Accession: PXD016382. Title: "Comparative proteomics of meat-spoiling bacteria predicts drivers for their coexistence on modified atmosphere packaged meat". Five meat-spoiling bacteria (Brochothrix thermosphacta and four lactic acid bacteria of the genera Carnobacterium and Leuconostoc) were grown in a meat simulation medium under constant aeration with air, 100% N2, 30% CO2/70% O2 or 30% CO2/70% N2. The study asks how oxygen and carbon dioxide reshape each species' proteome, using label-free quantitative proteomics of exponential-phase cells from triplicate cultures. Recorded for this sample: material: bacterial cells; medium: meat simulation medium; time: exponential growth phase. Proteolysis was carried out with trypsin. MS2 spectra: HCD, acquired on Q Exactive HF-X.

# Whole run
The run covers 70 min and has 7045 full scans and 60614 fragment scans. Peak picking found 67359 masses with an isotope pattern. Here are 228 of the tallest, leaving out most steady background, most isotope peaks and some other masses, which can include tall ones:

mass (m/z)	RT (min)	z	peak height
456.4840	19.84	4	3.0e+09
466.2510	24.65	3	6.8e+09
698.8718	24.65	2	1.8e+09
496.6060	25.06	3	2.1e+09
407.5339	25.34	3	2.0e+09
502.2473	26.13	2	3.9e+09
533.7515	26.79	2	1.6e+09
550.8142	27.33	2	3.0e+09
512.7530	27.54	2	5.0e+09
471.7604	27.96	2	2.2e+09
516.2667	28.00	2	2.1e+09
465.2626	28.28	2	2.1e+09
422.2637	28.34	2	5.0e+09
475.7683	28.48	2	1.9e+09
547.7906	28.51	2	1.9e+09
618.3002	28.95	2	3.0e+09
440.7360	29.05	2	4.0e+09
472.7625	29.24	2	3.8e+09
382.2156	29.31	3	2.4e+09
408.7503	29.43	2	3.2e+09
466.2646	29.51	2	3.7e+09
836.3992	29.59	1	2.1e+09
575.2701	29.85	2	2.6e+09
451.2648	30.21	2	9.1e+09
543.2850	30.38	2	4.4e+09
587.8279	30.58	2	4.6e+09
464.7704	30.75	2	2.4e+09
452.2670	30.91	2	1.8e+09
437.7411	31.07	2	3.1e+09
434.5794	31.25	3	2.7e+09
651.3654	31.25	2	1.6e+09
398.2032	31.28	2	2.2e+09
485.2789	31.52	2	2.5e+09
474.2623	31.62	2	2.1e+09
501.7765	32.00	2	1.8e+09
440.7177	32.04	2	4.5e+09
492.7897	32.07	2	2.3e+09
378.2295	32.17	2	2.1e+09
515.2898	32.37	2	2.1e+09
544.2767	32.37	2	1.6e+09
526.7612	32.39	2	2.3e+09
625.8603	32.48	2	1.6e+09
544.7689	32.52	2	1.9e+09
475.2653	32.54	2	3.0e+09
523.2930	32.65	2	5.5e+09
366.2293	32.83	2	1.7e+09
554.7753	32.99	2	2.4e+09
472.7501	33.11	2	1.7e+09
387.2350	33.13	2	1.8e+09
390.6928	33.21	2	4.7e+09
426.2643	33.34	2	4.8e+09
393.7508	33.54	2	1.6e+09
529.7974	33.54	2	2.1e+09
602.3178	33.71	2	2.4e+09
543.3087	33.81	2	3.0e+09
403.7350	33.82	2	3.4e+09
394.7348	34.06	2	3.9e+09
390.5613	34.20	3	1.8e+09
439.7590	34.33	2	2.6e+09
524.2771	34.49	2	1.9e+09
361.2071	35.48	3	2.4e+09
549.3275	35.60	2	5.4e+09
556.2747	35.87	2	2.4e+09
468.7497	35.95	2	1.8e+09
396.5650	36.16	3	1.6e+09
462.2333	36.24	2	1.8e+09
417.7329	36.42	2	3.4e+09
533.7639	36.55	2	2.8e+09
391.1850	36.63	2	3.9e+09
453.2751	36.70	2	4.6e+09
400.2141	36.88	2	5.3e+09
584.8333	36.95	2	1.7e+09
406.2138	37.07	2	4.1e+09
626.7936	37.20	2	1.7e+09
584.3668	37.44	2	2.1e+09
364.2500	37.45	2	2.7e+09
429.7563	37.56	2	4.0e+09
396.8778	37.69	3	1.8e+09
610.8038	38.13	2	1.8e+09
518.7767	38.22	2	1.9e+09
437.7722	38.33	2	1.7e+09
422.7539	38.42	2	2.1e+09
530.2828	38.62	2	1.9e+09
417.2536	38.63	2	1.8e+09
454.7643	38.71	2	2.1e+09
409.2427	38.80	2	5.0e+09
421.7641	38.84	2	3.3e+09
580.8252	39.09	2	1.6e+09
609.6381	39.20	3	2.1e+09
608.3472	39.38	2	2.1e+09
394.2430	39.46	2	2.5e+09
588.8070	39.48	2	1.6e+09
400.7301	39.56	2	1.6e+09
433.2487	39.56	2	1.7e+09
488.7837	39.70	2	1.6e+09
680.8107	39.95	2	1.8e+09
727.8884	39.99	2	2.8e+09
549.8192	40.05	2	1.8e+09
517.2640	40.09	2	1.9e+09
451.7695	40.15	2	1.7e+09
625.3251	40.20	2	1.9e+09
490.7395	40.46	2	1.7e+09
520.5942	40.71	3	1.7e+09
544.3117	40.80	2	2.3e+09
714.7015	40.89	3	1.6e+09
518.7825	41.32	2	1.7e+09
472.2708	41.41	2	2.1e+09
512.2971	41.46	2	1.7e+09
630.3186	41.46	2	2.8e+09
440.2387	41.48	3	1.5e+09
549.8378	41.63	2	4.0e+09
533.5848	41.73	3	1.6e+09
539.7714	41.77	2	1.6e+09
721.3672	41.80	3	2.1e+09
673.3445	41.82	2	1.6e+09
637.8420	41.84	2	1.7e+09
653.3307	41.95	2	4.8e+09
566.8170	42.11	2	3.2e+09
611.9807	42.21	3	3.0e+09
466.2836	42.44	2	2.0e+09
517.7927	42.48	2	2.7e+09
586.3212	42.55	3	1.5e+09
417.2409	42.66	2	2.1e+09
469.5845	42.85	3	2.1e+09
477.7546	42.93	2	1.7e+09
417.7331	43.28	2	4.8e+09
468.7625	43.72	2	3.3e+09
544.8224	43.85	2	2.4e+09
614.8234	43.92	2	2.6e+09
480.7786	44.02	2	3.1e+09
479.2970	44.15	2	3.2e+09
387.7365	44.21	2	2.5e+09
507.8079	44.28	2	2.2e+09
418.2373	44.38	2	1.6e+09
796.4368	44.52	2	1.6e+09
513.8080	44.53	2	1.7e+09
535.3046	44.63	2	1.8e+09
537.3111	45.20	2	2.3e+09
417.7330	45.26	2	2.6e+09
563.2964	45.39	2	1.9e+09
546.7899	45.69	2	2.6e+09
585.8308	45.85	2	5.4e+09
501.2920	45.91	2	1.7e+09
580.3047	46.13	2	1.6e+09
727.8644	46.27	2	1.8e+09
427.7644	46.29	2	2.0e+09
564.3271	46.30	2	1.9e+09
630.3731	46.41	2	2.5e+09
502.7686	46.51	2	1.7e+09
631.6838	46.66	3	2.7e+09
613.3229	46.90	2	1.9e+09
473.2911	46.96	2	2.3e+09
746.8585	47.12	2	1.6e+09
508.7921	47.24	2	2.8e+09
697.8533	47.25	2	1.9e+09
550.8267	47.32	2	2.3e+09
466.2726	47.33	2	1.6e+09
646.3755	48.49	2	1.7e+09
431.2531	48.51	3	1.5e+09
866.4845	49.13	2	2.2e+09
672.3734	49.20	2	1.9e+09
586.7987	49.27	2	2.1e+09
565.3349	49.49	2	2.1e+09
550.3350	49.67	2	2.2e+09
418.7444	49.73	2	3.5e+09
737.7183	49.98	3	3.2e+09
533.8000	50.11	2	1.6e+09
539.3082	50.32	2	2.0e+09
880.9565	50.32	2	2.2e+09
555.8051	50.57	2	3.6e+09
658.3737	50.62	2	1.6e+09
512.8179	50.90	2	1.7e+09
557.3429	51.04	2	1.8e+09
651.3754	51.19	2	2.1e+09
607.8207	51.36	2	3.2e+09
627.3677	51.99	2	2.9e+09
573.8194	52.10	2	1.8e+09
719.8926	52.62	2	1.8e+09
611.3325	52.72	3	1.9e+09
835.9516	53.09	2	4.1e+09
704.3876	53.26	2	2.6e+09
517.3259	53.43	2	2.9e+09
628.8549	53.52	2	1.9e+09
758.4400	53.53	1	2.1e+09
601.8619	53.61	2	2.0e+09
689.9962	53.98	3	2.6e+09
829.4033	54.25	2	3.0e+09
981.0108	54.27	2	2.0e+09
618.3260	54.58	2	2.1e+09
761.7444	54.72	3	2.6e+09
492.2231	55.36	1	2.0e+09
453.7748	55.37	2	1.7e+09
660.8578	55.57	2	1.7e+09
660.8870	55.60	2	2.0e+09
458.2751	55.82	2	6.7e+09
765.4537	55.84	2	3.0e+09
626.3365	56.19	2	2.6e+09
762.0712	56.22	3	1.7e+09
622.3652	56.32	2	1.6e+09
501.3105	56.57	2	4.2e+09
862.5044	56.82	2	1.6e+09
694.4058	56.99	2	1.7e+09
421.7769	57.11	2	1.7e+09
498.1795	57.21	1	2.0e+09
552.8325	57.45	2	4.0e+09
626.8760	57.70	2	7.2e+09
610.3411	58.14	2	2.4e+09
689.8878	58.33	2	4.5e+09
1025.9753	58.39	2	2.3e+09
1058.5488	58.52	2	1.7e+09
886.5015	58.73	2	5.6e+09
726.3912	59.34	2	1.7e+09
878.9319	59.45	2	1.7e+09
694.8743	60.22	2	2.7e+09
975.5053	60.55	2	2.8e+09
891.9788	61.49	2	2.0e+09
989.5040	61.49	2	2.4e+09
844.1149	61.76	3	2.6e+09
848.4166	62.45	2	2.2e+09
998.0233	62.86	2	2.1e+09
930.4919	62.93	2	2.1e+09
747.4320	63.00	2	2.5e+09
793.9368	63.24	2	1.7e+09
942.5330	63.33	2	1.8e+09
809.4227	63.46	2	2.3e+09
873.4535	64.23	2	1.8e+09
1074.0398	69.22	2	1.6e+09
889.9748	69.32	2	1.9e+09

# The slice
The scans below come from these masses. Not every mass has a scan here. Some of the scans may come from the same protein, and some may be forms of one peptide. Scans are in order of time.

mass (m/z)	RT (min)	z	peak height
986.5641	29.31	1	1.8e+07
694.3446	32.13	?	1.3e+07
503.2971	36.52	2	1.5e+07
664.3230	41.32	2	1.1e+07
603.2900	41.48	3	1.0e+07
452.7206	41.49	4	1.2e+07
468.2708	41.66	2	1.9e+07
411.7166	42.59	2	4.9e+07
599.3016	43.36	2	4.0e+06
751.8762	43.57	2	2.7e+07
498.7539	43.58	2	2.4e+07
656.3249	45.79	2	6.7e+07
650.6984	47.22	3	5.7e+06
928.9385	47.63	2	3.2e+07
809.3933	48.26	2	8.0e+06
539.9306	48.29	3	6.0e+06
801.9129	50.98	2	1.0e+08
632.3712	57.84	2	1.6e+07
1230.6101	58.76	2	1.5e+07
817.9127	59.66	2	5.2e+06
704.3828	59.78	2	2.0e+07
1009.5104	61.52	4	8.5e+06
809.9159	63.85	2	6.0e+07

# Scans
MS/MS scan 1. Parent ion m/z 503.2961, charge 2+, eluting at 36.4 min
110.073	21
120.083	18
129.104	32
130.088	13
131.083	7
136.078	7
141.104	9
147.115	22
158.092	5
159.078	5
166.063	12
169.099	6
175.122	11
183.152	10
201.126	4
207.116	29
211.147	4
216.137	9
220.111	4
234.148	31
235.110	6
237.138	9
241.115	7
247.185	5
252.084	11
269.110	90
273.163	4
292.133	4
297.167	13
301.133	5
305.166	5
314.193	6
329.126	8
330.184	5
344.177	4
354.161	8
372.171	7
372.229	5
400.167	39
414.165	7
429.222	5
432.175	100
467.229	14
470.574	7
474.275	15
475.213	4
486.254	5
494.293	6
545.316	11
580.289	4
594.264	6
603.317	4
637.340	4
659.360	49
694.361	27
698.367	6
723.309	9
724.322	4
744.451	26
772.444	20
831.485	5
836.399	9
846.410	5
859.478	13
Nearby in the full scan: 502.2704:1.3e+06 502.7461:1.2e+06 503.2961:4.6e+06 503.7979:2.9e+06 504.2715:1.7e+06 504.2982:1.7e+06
Ranking: unknown

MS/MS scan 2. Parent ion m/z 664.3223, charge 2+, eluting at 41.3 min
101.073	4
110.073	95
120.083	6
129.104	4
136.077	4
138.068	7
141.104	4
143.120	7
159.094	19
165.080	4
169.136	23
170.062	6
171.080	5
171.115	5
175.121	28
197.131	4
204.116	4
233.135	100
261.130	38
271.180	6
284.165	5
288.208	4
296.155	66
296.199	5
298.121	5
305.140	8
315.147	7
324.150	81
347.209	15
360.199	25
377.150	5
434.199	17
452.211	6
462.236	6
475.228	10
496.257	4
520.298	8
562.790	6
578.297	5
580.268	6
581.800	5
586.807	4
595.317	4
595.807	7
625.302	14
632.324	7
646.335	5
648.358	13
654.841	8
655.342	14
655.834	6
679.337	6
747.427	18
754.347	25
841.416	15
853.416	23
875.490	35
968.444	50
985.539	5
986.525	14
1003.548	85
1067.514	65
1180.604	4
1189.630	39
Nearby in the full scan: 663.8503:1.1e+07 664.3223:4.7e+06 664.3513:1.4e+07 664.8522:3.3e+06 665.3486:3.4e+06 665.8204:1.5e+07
Ranking:
1. M(ox)IVDVEYDATR [0.99]
Interpreted peaks: 233.135 a2, 1067.514 y9, 968.444 y8, 261.130 b2, 175.121 y1, 360.199 b3, 754.347 y6, 853.416 y7, 347.209 y3, 625.302 y5, 475.228 b4, 632.324 parent-CH4SO 2+, 462.236 y4, 296.199 b3-CH4SO, 581.800 y10-H2O 2+, 197.131 b2-CH4SO, 1180.604 y10, 136.077 imm(Y)
Apparently also in the isolation window: HWQQVQTMLR [z=2] - 288.208 y2, 324.150 b2, 452.211 b3, 520.298 y4, 580.268 b4, 648.358 y5, 679.337 b5, 747.427 y6, 875.490 y7, 1003.548 y8, 1189.630 y9

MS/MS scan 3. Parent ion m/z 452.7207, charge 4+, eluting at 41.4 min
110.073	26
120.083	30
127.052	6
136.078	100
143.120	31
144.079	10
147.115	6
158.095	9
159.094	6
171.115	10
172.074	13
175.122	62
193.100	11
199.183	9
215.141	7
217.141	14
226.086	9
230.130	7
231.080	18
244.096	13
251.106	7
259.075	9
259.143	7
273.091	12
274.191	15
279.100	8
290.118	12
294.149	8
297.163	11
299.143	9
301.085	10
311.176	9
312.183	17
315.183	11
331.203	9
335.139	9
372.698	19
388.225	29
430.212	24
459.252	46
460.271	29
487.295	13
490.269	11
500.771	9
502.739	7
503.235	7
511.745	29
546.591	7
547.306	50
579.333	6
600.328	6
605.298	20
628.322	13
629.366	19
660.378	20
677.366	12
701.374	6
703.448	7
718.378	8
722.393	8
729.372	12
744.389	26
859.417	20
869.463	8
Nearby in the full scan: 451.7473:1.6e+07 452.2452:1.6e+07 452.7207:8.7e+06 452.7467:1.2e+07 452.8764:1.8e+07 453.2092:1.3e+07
Ranking:
1. AVDQHWTDHIDSLDR [0.90]
Interpreted peaks: 175.122 y1, 143.120 a2, 110.073 imm(H), 605.298 y5, 490.269 y4, 171.115 b2, 158.095 y1-NH3, 294.149 y5-H2O 2+, 718.378 y6, 546.591 y13 3+, 159.094 imm(W)
Apparently also in the isolation window: LELHGTAFVGPSK [z=3] - 147.115 y1, 331.203 y3, 388.225 y4, 487.295 y5, 722.393 b7, 869.463 b8

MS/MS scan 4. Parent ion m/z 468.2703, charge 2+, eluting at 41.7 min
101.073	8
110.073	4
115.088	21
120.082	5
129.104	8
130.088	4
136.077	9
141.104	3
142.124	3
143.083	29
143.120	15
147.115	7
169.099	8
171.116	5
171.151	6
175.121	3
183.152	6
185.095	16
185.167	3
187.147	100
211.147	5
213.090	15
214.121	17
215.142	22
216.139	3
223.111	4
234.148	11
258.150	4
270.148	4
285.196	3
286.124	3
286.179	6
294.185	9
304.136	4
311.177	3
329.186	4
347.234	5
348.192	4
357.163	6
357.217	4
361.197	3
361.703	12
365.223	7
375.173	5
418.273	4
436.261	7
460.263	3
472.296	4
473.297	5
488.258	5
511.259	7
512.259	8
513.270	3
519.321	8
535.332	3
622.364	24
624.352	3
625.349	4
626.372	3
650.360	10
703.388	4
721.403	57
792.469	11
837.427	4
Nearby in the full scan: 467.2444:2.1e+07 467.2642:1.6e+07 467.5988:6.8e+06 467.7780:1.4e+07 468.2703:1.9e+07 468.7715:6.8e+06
Ranking:
1. TLAMTALSK [0.99]
Interpreted peaks: 187.147 a2, 721.403 y7, 215.142 b2, 234.148 y2, 650.360 y6, 129.104 y1-H2O, 519.321 y5, 147.115 y1, 286.179 b3, 347.234 y3, 375.173 int AMTA, 304.136 int AMT, 703.388 y7-H2O, 418.273 y4, 130.088 y1-NH3, 286.124 int AMT-H2O, 216.139 y2-H2O

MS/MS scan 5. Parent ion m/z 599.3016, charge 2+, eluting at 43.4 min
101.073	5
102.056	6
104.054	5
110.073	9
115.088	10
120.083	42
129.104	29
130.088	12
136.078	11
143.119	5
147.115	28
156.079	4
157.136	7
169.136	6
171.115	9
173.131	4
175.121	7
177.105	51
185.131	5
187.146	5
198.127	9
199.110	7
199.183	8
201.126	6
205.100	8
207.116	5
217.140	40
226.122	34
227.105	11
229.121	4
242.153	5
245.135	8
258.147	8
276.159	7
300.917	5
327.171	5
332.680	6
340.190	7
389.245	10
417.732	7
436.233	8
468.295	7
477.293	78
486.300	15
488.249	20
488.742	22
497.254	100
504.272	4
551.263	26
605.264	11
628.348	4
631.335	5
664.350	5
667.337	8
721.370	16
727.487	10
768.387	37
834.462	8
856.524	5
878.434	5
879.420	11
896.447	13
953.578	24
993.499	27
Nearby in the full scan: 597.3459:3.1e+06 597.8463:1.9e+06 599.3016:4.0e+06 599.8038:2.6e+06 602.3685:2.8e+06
Ranking:
1. GFPQTYDLEK [0.99]
Interpreted peaks: 497.254 y8 2+, 177.105 a2, 120.083 imm(F), 768.387 y6, 226.122 int PQ, 129.104 y1-H2O, 147.115 y1, 993.499 y8, 488.742 y8-NH3 2+, 488.249 y8-H2O 2+, 896.447 y7, 130.088 y1-NH3, 136.078 imm(Y), 879.420 y7-NH3, 605.264 int PQTYD, 389.245 y3, 198.127 int PQ-CO, 205.100 b2, 258.147 y2-H2O, 667.337 y5, 276.159 y2, 102.056 imm(E), 201.126 int DL-CO, 327.171 int PQT, 101.073 imm(Q), 878.434 y7-H2O, 229.121 int DL, 504.272 y4

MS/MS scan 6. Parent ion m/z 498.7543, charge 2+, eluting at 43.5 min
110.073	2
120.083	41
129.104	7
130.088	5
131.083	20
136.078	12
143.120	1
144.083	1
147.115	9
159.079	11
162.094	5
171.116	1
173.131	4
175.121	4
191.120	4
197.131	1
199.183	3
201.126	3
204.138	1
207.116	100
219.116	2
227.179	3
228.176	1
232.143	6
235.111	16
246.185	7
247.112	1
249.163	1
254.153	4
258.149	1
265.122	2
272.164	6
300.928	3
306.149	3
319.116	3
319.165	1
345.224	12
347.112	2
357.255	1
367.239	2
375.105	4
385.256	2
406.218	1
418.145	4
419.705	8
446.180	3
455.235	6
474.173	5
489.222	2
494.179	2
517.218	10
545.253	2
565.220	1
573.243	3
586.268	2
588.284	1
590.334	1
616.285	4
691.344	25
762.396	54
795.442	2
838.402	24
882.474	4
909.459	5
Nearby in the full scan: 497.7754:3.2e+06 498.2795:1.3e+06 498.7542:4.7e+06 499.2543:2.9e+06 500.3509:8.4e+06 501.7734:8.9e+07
Ranking: unknown

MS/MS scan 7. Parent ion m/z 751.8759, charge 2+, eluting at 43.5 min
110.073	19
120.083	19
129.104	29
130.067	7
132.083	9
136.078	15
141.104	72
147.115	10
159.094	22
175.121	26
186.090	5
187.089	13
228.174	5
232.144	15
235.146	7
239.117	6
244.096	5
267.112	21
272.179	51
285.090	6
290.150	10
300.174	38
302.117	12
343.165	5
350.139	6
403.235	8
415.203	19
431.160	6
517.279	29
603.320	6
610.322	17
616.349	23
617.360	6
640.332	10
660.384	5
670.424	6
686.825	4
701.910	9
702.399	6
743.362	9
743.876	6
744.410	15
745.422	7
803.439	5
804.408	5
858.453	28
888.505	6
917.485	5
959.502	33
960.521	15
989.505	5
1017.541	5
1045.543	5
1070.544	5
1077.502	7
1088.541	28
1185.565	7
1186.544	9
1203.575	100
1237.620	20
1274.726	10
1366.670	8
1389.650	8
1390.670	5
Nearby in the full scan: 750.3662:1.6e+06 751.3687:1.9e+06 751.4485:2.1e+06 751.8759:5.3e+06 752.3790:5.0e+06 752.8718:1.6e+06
Ranking:
1. IWDETNQVNLDR [0.99]
Interpreted peaks: 1203.575 y10, 272.179 a2, 300.174 b2, 959.502 y8, 517.279 y4, 858.453 y7, 1088.541 y9, 175.121 y1, 616.349 y5, 159.094 imm(W), 415.203 b3, 744.410 y6, 302.117 int WD, 290.150 y2, 1186.544 y10-NH3, 743.362 parent-NH3 2+, 1389.650 y11, 403.235 y3, 1185.565 y10-H2O, 431.160 int WDE, 343.165 int NLD, 1070.544 y9-H2O, 686.825 y11-NH3 2+

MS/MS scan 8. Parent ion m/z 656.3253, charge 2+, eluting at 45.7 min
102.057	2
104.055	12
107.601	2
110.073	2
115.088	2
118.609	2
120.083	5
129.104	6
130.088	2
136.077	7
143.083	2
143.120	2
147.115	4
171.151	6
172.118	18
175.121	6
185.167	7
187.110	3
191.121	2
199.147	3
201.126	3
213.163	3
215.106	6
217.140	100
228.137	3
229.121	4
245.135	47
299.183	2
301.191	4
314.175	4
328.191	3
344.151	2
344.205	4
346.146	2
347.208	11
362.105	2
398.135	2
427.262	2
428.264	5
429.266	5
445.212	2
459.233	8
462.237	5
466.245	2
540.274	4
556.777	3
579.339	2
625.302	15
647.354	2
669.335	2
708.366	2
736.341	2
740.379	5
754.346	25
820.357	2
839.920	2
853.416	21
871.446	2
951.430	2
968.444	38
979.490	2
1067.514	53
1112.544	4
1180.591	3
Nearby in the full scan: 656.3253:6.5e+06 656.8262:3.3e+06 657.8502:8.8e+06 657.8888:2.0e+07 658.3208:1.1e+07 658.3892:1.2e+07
Relative to scan 2, this peptide measures about 15.99 Da lighter. Recurring here: scan 2's y3, y4, y5, y6, y7, y8, y9 and y10. Shifted by that mass: scan 2's b2 to 245.135, b3 to 344.205, b4 to 459.233.
Ranking:
1. MIVDVEYDATR [0.99]
Interpreted peaks: 217.140 a2, 1067.514 y9, 245.135 b2, 968.444 y8, 754.346 y6, 853.416 y7, 625.302 y5, 104.055 imm(M), 347.208 y3, 459.233 b4, 136.077 imm(Y), 185.167 int IV-CO, 175.121 y1, 215.106 int VD, 462.237 y4, 344.205 b3, 229.121 int VE, 314.175 int VDV, 201.126 int VE-CO, 187.110 int VD-CO, 328.191 int IVD, 213.163 int IV, 1180.591 y10, 427.262 int IVDV, 102.057 imm(E), 669.335 b6-H2O, 736.341 y6-H2O, 445.212 y4-NH3, 344.151 int DVE

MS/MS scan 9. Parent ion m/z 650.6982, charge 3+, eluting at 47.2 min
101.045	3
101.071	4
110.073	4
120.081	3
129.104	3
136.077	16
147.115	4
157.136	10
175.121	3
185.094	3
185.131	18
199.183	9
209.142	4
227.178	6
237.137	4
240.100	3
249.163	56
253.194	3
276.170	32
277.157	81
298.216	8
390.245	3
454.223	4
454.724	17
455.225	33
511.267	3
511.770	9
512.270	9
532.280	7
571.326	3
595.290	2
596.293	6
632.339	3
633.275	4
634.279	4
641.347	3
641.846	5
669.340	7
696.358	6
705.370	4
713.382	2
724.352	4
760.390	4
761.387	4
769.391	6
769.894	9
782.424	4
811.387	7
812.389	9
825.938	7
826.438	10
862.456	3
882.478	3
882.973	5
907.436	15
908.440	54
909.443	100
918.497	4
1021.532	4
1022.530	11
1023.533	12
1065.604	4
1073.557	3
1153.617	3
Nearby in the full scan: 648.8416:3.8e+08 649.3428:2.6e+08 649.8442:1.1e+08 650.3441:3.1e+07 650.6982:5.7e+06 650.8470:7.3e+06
Ranking: unassigned

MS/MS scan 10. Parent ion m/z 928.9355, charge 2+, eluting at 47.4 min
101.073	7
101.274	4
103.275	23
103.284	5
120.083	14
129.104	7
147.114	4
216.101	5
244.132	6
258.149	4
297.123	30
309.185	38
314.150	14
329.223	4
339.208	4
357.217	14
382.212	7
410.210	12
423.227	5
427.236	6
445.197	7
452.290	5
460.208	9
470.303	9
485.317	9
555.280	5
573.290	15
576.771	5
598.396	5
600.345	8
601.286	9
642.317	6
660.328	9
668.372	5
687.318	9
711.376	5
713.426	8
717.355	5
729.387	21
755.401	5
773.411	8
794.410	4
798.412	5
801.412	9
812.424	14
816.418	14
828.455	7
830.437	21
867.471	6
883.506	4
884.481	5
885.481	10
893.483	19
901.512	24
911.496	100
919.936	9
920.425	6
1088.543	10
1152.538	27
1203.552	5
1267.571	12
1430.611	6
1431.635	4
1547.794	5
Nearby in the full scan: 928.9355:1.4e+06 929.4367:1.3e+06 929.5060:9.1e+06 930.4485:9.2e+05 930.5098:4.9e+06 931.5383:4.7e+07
Ranking:
1. QGQLYDPDQM(ox)LEFEK [0.90]
Interpreted peaks: 297.123 b3-NH3, 1152.538 y9, 120.083 imm(F), 314.150 b3, 410.210 b4-NH3, 1267.571 y10, 1088.543 y9-CH4SO, 919.936 parent-H2O 2+, 687.318 b6-H2O, 129.104 y1-H2O, 101.073 a1, 920.425 parent-NH3 2+, 1430.611 y11, 427.236 b4, 423.227 y3, 576.771 y9 2+, 147.114 y1, 258.149 y2-H2O

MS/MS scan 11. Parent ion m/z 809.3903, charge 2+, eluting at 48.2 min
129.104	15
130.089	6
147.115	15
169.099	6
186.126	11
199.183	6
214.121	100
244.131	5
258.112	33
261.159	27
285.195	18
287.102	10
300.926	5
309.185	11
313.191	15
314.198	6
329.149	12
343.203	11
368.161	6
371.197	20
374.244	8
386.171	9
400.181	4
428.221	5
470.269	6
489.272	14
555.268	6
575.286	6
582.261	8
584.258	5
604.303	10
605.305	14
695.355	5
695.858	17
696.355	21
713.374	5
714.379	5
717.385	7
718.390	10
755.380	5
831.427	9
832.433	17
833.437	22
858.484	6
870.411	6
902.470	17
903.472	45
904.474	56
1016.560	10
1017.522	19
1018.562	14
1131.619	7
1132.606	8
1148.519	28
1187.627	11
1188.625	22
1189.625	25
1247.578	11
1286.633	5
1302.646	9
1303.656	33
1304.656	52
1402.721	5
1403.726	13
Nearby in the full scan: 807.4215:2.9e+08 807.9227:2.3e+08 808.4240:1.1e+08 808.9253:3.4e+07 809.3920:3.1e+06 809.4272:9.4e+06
Ranking:
1. ADALVMFDENHDIK [0.90]
Interpreted peaks: 258.112 b3, 1148.519 y9, 371.197 b4, 147.115 y1, 129.104 y1-H2O, 1247.578 y10, 343.203 a4, 870.411 y7, 470.269 b5, 130.089 y1-NH3, 755.380 y6

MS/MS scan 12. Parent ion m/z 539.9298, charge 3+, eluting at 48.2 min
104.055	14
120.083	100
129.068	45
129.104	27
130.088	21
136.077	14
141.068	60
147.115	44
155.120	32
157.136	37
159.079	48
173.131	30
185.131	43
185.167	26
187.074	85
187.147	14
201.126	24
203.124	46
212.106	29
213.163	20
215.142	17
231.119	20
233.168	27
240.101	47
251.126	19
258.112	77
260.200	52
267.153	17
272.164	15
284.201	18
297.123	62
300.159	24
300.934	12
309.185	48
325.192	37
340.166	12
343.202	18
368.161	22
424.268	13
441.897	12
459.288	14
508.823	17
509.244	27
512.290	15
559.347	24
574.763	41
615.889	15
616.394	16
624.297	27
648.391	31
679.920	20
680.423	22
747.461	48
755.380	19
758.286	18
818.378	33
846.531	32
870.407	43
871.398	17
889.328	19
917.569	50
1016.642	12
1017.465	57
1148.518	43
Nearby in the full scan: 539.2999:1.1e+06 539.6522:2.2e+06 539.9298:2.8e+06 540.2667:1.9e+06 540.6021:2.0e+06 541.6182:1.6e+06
The same neutral mass as scan 11, in a different charge state and at about the same time. The peaks in common include that scan's b3, y1, y6, y7 and y9.
Ranking:
1. ADALVMFDENHDIK [0.99]
Interpreted peaks: 120.083 imm(F), 187.074 b2, 258.112 b3, 260.200 y2, 159.079 a2, 240.101 b3-H2O, 147.115 y1, 870.407 y7, 1148.518 y9, 574.763 y9 2+, 129.104 y1-H2O, 509.244 y8 2+, 624.297 y10 2+, 300.159 int DAL, 130.088 y1-NH3, 755.380 y6, 284.201 int ALV, 512.290 y4, 104.055 imm(M)
Apparently also in the isolation window: EQGALTVAVVTRPFK [z=3] - 648.391 y5, 747.461 y6, 846.531 y7, 917.569 y8, 1016.642 y9

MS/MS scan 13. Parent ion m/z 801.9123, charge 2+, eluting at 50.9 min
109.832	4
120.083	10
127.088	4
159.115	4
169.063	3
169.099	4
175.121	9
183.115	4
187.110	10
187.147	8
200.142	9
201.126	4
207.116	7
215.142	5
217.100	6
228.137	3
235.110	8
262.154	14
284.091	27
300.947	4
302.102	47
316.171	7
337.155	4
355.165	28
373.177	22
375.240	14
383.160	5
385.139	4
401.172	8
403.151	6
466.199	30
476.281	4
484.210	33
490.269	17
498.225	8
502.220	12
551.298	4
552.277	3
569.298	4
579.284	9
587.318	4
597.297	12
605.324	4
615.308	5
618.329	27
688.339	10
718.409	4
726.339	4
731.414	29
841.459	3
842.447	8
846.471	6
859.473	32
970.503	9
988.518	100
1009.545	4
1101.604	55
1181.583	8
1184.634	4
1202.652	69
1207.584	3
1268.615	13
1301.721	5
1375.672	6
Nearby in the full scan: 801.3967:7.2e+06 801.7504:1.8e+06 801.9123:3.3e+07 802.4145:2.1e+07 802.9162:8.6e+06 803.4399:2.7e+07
Ranking:
1. EGDVTIEQLQDLSR [0.99]
Interpreted peaks: 988.518 y8, 1202.652 y10, 1101.604 y9, 302.102 b3, 484.210 b5-H2O, 859.473 y7, 731.414 y6, 284.091 b3-H2O, 618.329 y5, 373.177 a4, 490.269 y4, 375.240 y3, 262.154 y2, 502.220 b5, 597.297 b6-H2O, 970.503 y8-H2O, 175.121 y1, 401.172 b4, 842.447 y7-NH3, 187.147 int TI-CO, 383.160 b4-H2O, 215.142 int TI, 1301.721 y11, 615.308 b6, 201.126 int VT, 726.339 b7-H2O, 1184.634 y10-H2O, 183.115 int VT-H2O, 841.459 y7-H2O, 169.063 b2-H2O

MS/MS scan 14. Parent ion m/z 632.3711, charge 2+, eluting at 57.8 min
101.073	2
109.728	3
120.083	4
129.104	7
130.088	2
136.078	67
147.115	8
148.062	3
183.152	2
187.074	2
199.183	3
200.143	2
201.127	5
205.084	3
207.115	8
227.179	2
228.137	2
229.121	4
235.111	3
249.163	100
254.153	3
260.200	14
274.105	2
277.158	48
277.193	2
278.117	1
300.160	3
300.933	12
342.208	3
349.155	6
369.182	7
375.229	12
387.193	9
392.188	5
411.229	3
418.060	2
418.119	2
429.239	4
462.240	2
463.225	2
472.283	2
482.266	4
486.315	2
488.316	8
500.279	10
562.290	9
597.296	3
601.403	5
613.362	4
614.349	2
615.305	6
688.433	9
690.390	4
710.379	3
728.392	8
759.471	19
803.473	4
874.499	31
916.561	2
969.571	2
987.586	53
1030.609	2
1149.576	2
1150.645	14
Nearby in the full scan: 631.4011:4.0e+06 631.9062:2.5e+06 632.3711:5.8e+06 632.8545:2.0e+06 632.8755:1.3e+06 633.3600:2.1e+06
Ranking:
1. IYLDASLIDIK [0.99]
Interpreted peaks: 249.163 a2, 136.078 imm(Y), 987.586 y9, 277.158 b2, 874.499 y8, 759.471 y7, 260.200 y2, 1150.645 y10, 375.229 y3, 688.433 y6, 387.193 int LDAS, 488.316 y4, 147.115 y1, 129.104 y1-H2O, 392.188 int YLD, 601.403 y5, 201.127 int SL, 429.239 y8-NH3 2+, 229.121 int LD, 342.208 int LID, 300.160 int LDA, 199.183 int LI-CO, 463.225 int YLDA, 130.088 y1-NH3, 227.179 int LI, 274.105 int DAS, 969.571 y9-H2O, 187.074 int DA
Apparently also in the isolation window: AYNLIKPLFGE [z=2] - 148.062 y1, 205.084 y2, 235.111 b2, 349.155 b3, 462.240 b4, 690.390 y6, 803.473 y7, 916.561 y8, 1030.609 y9

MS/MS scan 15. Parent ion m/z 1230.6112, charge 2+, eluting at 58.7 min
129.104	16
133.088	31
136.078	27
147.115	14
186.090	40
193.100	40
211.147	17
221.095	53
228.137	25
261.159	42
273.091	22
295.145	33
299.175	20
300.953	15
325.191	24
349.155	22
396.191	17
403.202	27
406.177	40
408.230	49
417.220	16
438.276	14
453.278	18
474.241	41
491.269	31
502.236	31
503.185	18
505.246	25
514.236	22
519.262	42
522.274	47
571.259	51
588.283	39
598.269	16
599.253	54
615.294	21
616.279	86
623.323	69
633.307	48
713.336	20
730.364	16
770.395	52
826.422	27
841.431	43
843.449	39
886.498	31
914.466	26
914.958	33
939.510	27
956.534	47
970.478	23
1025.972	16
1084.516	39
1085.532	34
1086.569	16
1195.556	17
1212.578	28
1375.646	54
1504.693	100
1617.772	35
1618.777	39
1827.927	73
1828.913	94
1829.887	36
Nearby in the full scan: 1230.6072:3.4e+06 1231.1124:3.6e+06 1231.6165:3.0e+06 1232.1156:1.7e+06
Ranking:
1. GYGQLNPLIEYQNEAFTNFNK [0.99]
Interpreted peaks: 1504.693 y12, 616.279 b6-NH3, 1827.927 y15, 623.323 y5, 1375.646 y11, 221.095 b2, 770.395 y6, 408.230 y3, 633.307 b6, 956.534 b9, 522.274 y4, 841.431 y7, 519.262 b5, 261.159 y2, 186.090 int GQ, 406.177 b4, 193.100 a2, 1618.777 y13 iso1, 1084.516 y9, 843.449 b8, 1617.772 y13, 491.269 a5, 502.236 b5-NH3, 1212.578 y10, 136.078 imm(Y), 826.422 b8-NH3, 939.510 b9-NH3, 914.466 y15 2+, 505.246 y4-NH3, 228.137 int LN, 325.191 int LNP, 970.478 y8, 349.155 int YGQ, 615.294 b6-H2O, 299.175 int GQL, 713.336 b7-NH3, 453.278 int PLIE, 211.147 int PL, 1195.556 y10-NH3, 129.104 y1-H2O, 730.364 b7, 438.276 int LNPL, 147.115 y1

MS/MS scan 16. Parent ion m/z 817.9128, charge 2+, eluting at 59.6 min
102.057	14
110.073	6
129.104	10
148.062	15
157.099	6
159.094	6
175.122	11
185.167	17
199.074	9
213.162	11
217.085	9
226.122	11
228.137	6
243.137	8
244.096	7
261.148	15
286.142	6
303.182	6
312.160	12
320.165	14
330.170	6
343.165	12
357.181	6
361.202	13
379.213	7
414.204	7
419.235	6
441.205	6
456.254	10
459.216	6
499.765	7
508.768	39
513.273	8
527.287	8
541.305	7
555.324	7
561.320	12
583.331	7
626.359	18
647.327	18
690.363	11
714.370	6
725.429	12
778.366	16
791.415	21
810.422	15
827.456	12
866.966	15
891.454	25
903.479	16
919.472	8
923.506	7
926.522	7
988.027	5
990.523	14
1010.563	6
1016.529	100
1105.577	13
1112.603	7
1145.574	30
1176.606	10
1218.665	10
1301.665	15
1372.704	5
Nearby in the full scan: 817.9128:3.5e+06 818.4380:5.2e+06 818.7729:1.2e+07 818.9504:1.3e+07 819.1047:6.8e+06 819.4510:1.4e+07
Ranking:
1. ESLEWVLMPM(ox)VER [0.98]
Interpreted peaks: 891.454 y7, 647.327 y5, 778.366 y6, 102.057 a1, 990.523 y8, 312.160 b3-H2O, 827.456 y7-CH4SO, 175.122 y1, 1176.606 y9, 199.074 b2-H2O, 217.085 b2, 926.522 y8-CH4SO, 583.331 y5-CH4SO, 1112.603 y9-CH4SO, 330.170 b3, 459.216 b4, 159.094 imm(W), 714.370 y6-CH4SO, 441.205 b4-H2O
Apparently also in the isolation window: VLDGAVAVLDGAAGVEPQTETVWR [z=3] - 213.162 b2, 361.202 y2, 456.254 b5, 555.324 b6, 561.320 y4, 626.359 b7, 690.363 y5, 725.429 b8, 791.415 y6, 919.472 y7, 1010.563 b11, 1016.529 y8, 1145.574 y9, 1301.665 y11, 1372.704 y12

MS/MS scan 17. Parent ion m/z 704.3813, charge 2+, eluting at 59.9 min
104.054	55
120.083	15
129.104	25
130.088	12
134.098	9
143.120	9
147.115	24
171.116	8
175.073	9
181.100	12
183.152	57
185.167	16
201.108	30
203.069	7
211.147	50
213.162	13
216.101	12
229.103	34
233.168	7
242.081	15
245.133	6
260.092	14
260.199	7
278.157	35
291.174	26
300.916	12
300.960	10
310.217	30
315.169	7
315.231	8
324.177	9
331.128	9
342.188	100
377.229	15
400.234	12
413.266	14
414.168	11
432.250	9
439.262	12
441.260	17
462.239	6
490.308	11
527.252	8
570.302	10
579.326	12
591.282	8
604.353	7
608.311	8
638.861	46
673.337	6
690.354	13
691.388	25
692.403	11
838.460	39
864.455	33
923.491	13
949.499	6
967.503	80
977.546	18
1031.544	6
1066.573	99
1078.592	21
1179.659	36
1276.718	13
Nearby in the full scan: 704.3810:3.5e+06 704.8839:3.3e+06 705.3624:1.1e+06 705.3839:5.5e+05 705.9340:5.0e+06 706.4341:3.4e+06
Ranking:
1. MPIVEFSNLVMK [0.99]
Interpreted peaks: 342.188 b3, 1066.573 y9, 967.503 y8, 183.152 int PI-CO, 104.054 imm(M), 211.147 int PI, 638.861 y11 2+, 838.460 y7, 1179.659 y10, 278.157 y2, 229.103 b2, 310.217 int PIV, 201.108 a2, 129.104 y1-H2O, 691.388 y6, 147.115 y1, 441.260 b4, 185.167 int IV-CO, 120.083 imm(F), 377.229 y3, 413.266 a4, 1276.718 y11, 213.162 int IV, 439.262 int PIVE, 130.088 y1-NH3, 490.308 y4, 570.302 b5, 324.177 b3-H2O, 604.353 y5, 315.169 int SNL, 1031.544 b9, 949.499 y8-H2O, 462.239 int FSNL

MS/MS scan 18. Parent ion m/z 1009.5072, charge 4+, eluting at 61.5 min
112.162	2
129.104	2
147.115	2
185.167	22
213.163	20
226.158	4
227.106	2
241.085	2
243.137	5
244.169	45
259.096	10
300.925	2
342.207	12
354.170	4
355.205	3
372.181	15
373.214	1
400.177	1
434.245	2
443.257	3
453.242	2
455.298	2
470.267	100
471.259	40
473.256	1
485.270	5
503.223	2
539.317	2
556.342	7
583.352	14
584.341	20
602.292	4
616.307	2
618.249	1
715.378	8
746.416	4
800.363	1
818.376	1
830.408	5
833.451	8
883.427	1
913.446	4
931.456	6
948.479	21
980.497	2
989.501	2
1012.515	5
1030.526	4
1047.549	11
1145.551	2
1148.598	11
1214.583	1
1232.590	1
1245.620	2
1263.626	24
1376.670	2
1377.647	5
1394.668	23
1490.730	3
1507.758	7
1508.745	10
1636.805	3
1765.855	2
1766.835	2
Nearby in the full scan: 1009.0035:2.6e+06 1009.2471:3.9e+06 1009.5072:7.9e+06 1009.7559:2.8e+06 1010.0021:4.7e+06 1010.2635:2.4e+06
Ranking: unidentified

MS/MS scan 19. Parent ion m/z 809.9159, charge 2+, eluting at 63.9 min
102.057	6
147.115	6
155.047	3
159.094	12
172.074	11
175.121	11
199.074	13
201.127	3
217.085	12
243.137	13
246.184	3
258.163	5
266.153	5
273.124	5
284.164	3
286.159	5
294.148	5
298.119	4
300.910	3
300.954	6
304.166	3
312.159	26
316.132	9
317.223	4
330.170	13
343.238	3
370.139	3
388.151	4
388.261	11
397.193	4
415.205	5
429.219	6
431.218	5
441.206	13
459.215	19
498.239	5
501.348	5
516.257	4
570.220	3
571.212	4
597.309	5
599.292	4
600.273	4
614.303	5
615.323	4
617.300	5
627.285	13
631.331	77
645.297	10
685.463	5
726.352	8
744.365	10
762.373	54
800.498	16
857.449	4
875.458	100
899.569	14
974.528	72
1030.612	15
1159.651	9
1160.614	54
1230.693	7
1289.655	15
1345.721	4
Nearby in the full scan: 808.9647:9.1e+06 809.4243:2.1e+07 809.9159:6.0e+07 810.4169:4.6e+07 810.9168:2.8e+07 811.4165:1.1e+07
Against scan 16, this peptide measures about 15.99 Da lighter. Recurring here: that scan's b2, b3, b4 and y1. Moved by the same mass: scan 16's y5 to 631.331, y6 to 762.373, y7 to 875.458, y8 to 974.528, y9 to 1160.614.
Ranking:
1. ESLEWVLMPMVER [0.99]
Interpreted peaks: 875.458 y7, 631.331 y5, 974.528 y8, 762.373 y6, 1160.614 y9, 312.159 b3-H2O, 459.215 b4, 1289.655 y10, 627.285 b5-H2O, 243.137 int LE, 441.206 b4-H2O, 199.074 b2-H2O, 330.170 b3, 217.085 b2, 159.094 imm(W), 175.121 y1, 645.297 b5, 744.365 b6, 316.132 int EW, 726.352 b6-H2O, 429.219 int LEW, 102.057 a1, 415.205 int EWV, 617.300 a5, 431.218 a4, 286.159 int WV, 614.303 y5-NH3, 258.163 int WV-CO, 397.193 int EWV-H2O, 857.449 b7, 201.127 int SL, 304.166 y2
Apparently also in the isolation window: GNTDAEMVDALIAAVK [z=2] - 147.115 y1, 172.074 b2, 246.184 y2, 273.124 b3, 317.223 y3, 388.151 b4, 388.261 y4, 501.348 y5, 800.498 y8, 899.569 y9, 1030.612 y10, 1159.651 y11, 1230.693 y12, 1345.721 y13

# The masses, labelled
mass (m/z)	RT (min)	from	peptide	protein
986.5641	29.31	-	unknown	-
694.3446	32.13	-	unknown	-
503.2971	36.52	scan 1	unknown	-
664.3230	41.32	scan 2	M(ox)IVDVEYDATR	secA
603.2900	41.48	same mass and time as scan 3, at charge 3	AVDQHWTDHIDSLDR	secA
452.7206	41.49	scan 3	AVDQHWTDHIDSLDR	secA
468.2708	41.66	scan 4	TLAMTALSK	Pantothenate kinase (A0A9Q3SWQ3)
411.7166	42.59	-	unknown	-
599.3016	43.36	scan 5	GFPQTYDLEK	Pantothenate kinase (A0A9Q3SWQ3)
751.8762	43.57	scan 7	IWDETNQVNLDR	Pantothenate kinase (A0A9Q3SWQ3)
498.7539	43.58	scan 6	unknown	-
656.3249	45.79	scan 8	MIVDVEYDATR	secA
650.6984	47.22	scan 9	unknown	-
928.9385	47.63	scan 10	QGQLYDPDQM(ox)LEFEK	secA
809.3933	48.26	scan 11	ADALVMFDENHDIK	Pantothenate kinase (A0A9Q3SWQ3)
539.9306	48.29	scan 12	ADALVMFDENHDIK	Pantothenate kinase (A0A9Q3SWQ3)
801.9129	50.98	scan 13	EGDVTIEQLQDLSR	secA
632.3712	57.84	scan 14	IYLDASLIDIK	Pantothenate kinase (A0A9Q3SWQ3)
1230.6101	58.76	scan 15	GYGQLNPLIEYQNEAFTNFNK	secA
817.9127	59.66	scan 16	ESLEWVLMPM(ox)VER	secA
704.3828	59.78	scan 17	MPIVEFSNLVMK	Pantothenate kinase (A0A9Q3SWQ3)
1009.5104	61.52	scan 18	unknown	-
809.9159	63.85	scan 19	ESLEWVLMPMVER	secA

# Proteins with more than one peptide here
- Scans 2, 3, 8, 10, 13, 15, 16 and 19: 6 peptides of Protein translocase subunit SecA (secA, A0A9Q3SWW6). These scans cover residues 639-651, 685-698, 717-731, 737-751 and 760-791 of its 804 residues.
- Scans 4, 5, 7, 11, 12, 14 and 17: 6 peptides of Pantothenate kinase (C122C_0277, A0A9Q3SWQ3). These scans cover residues 69-78, 136-146, 153-161, 174-197 and 206-219 of its 224 residues.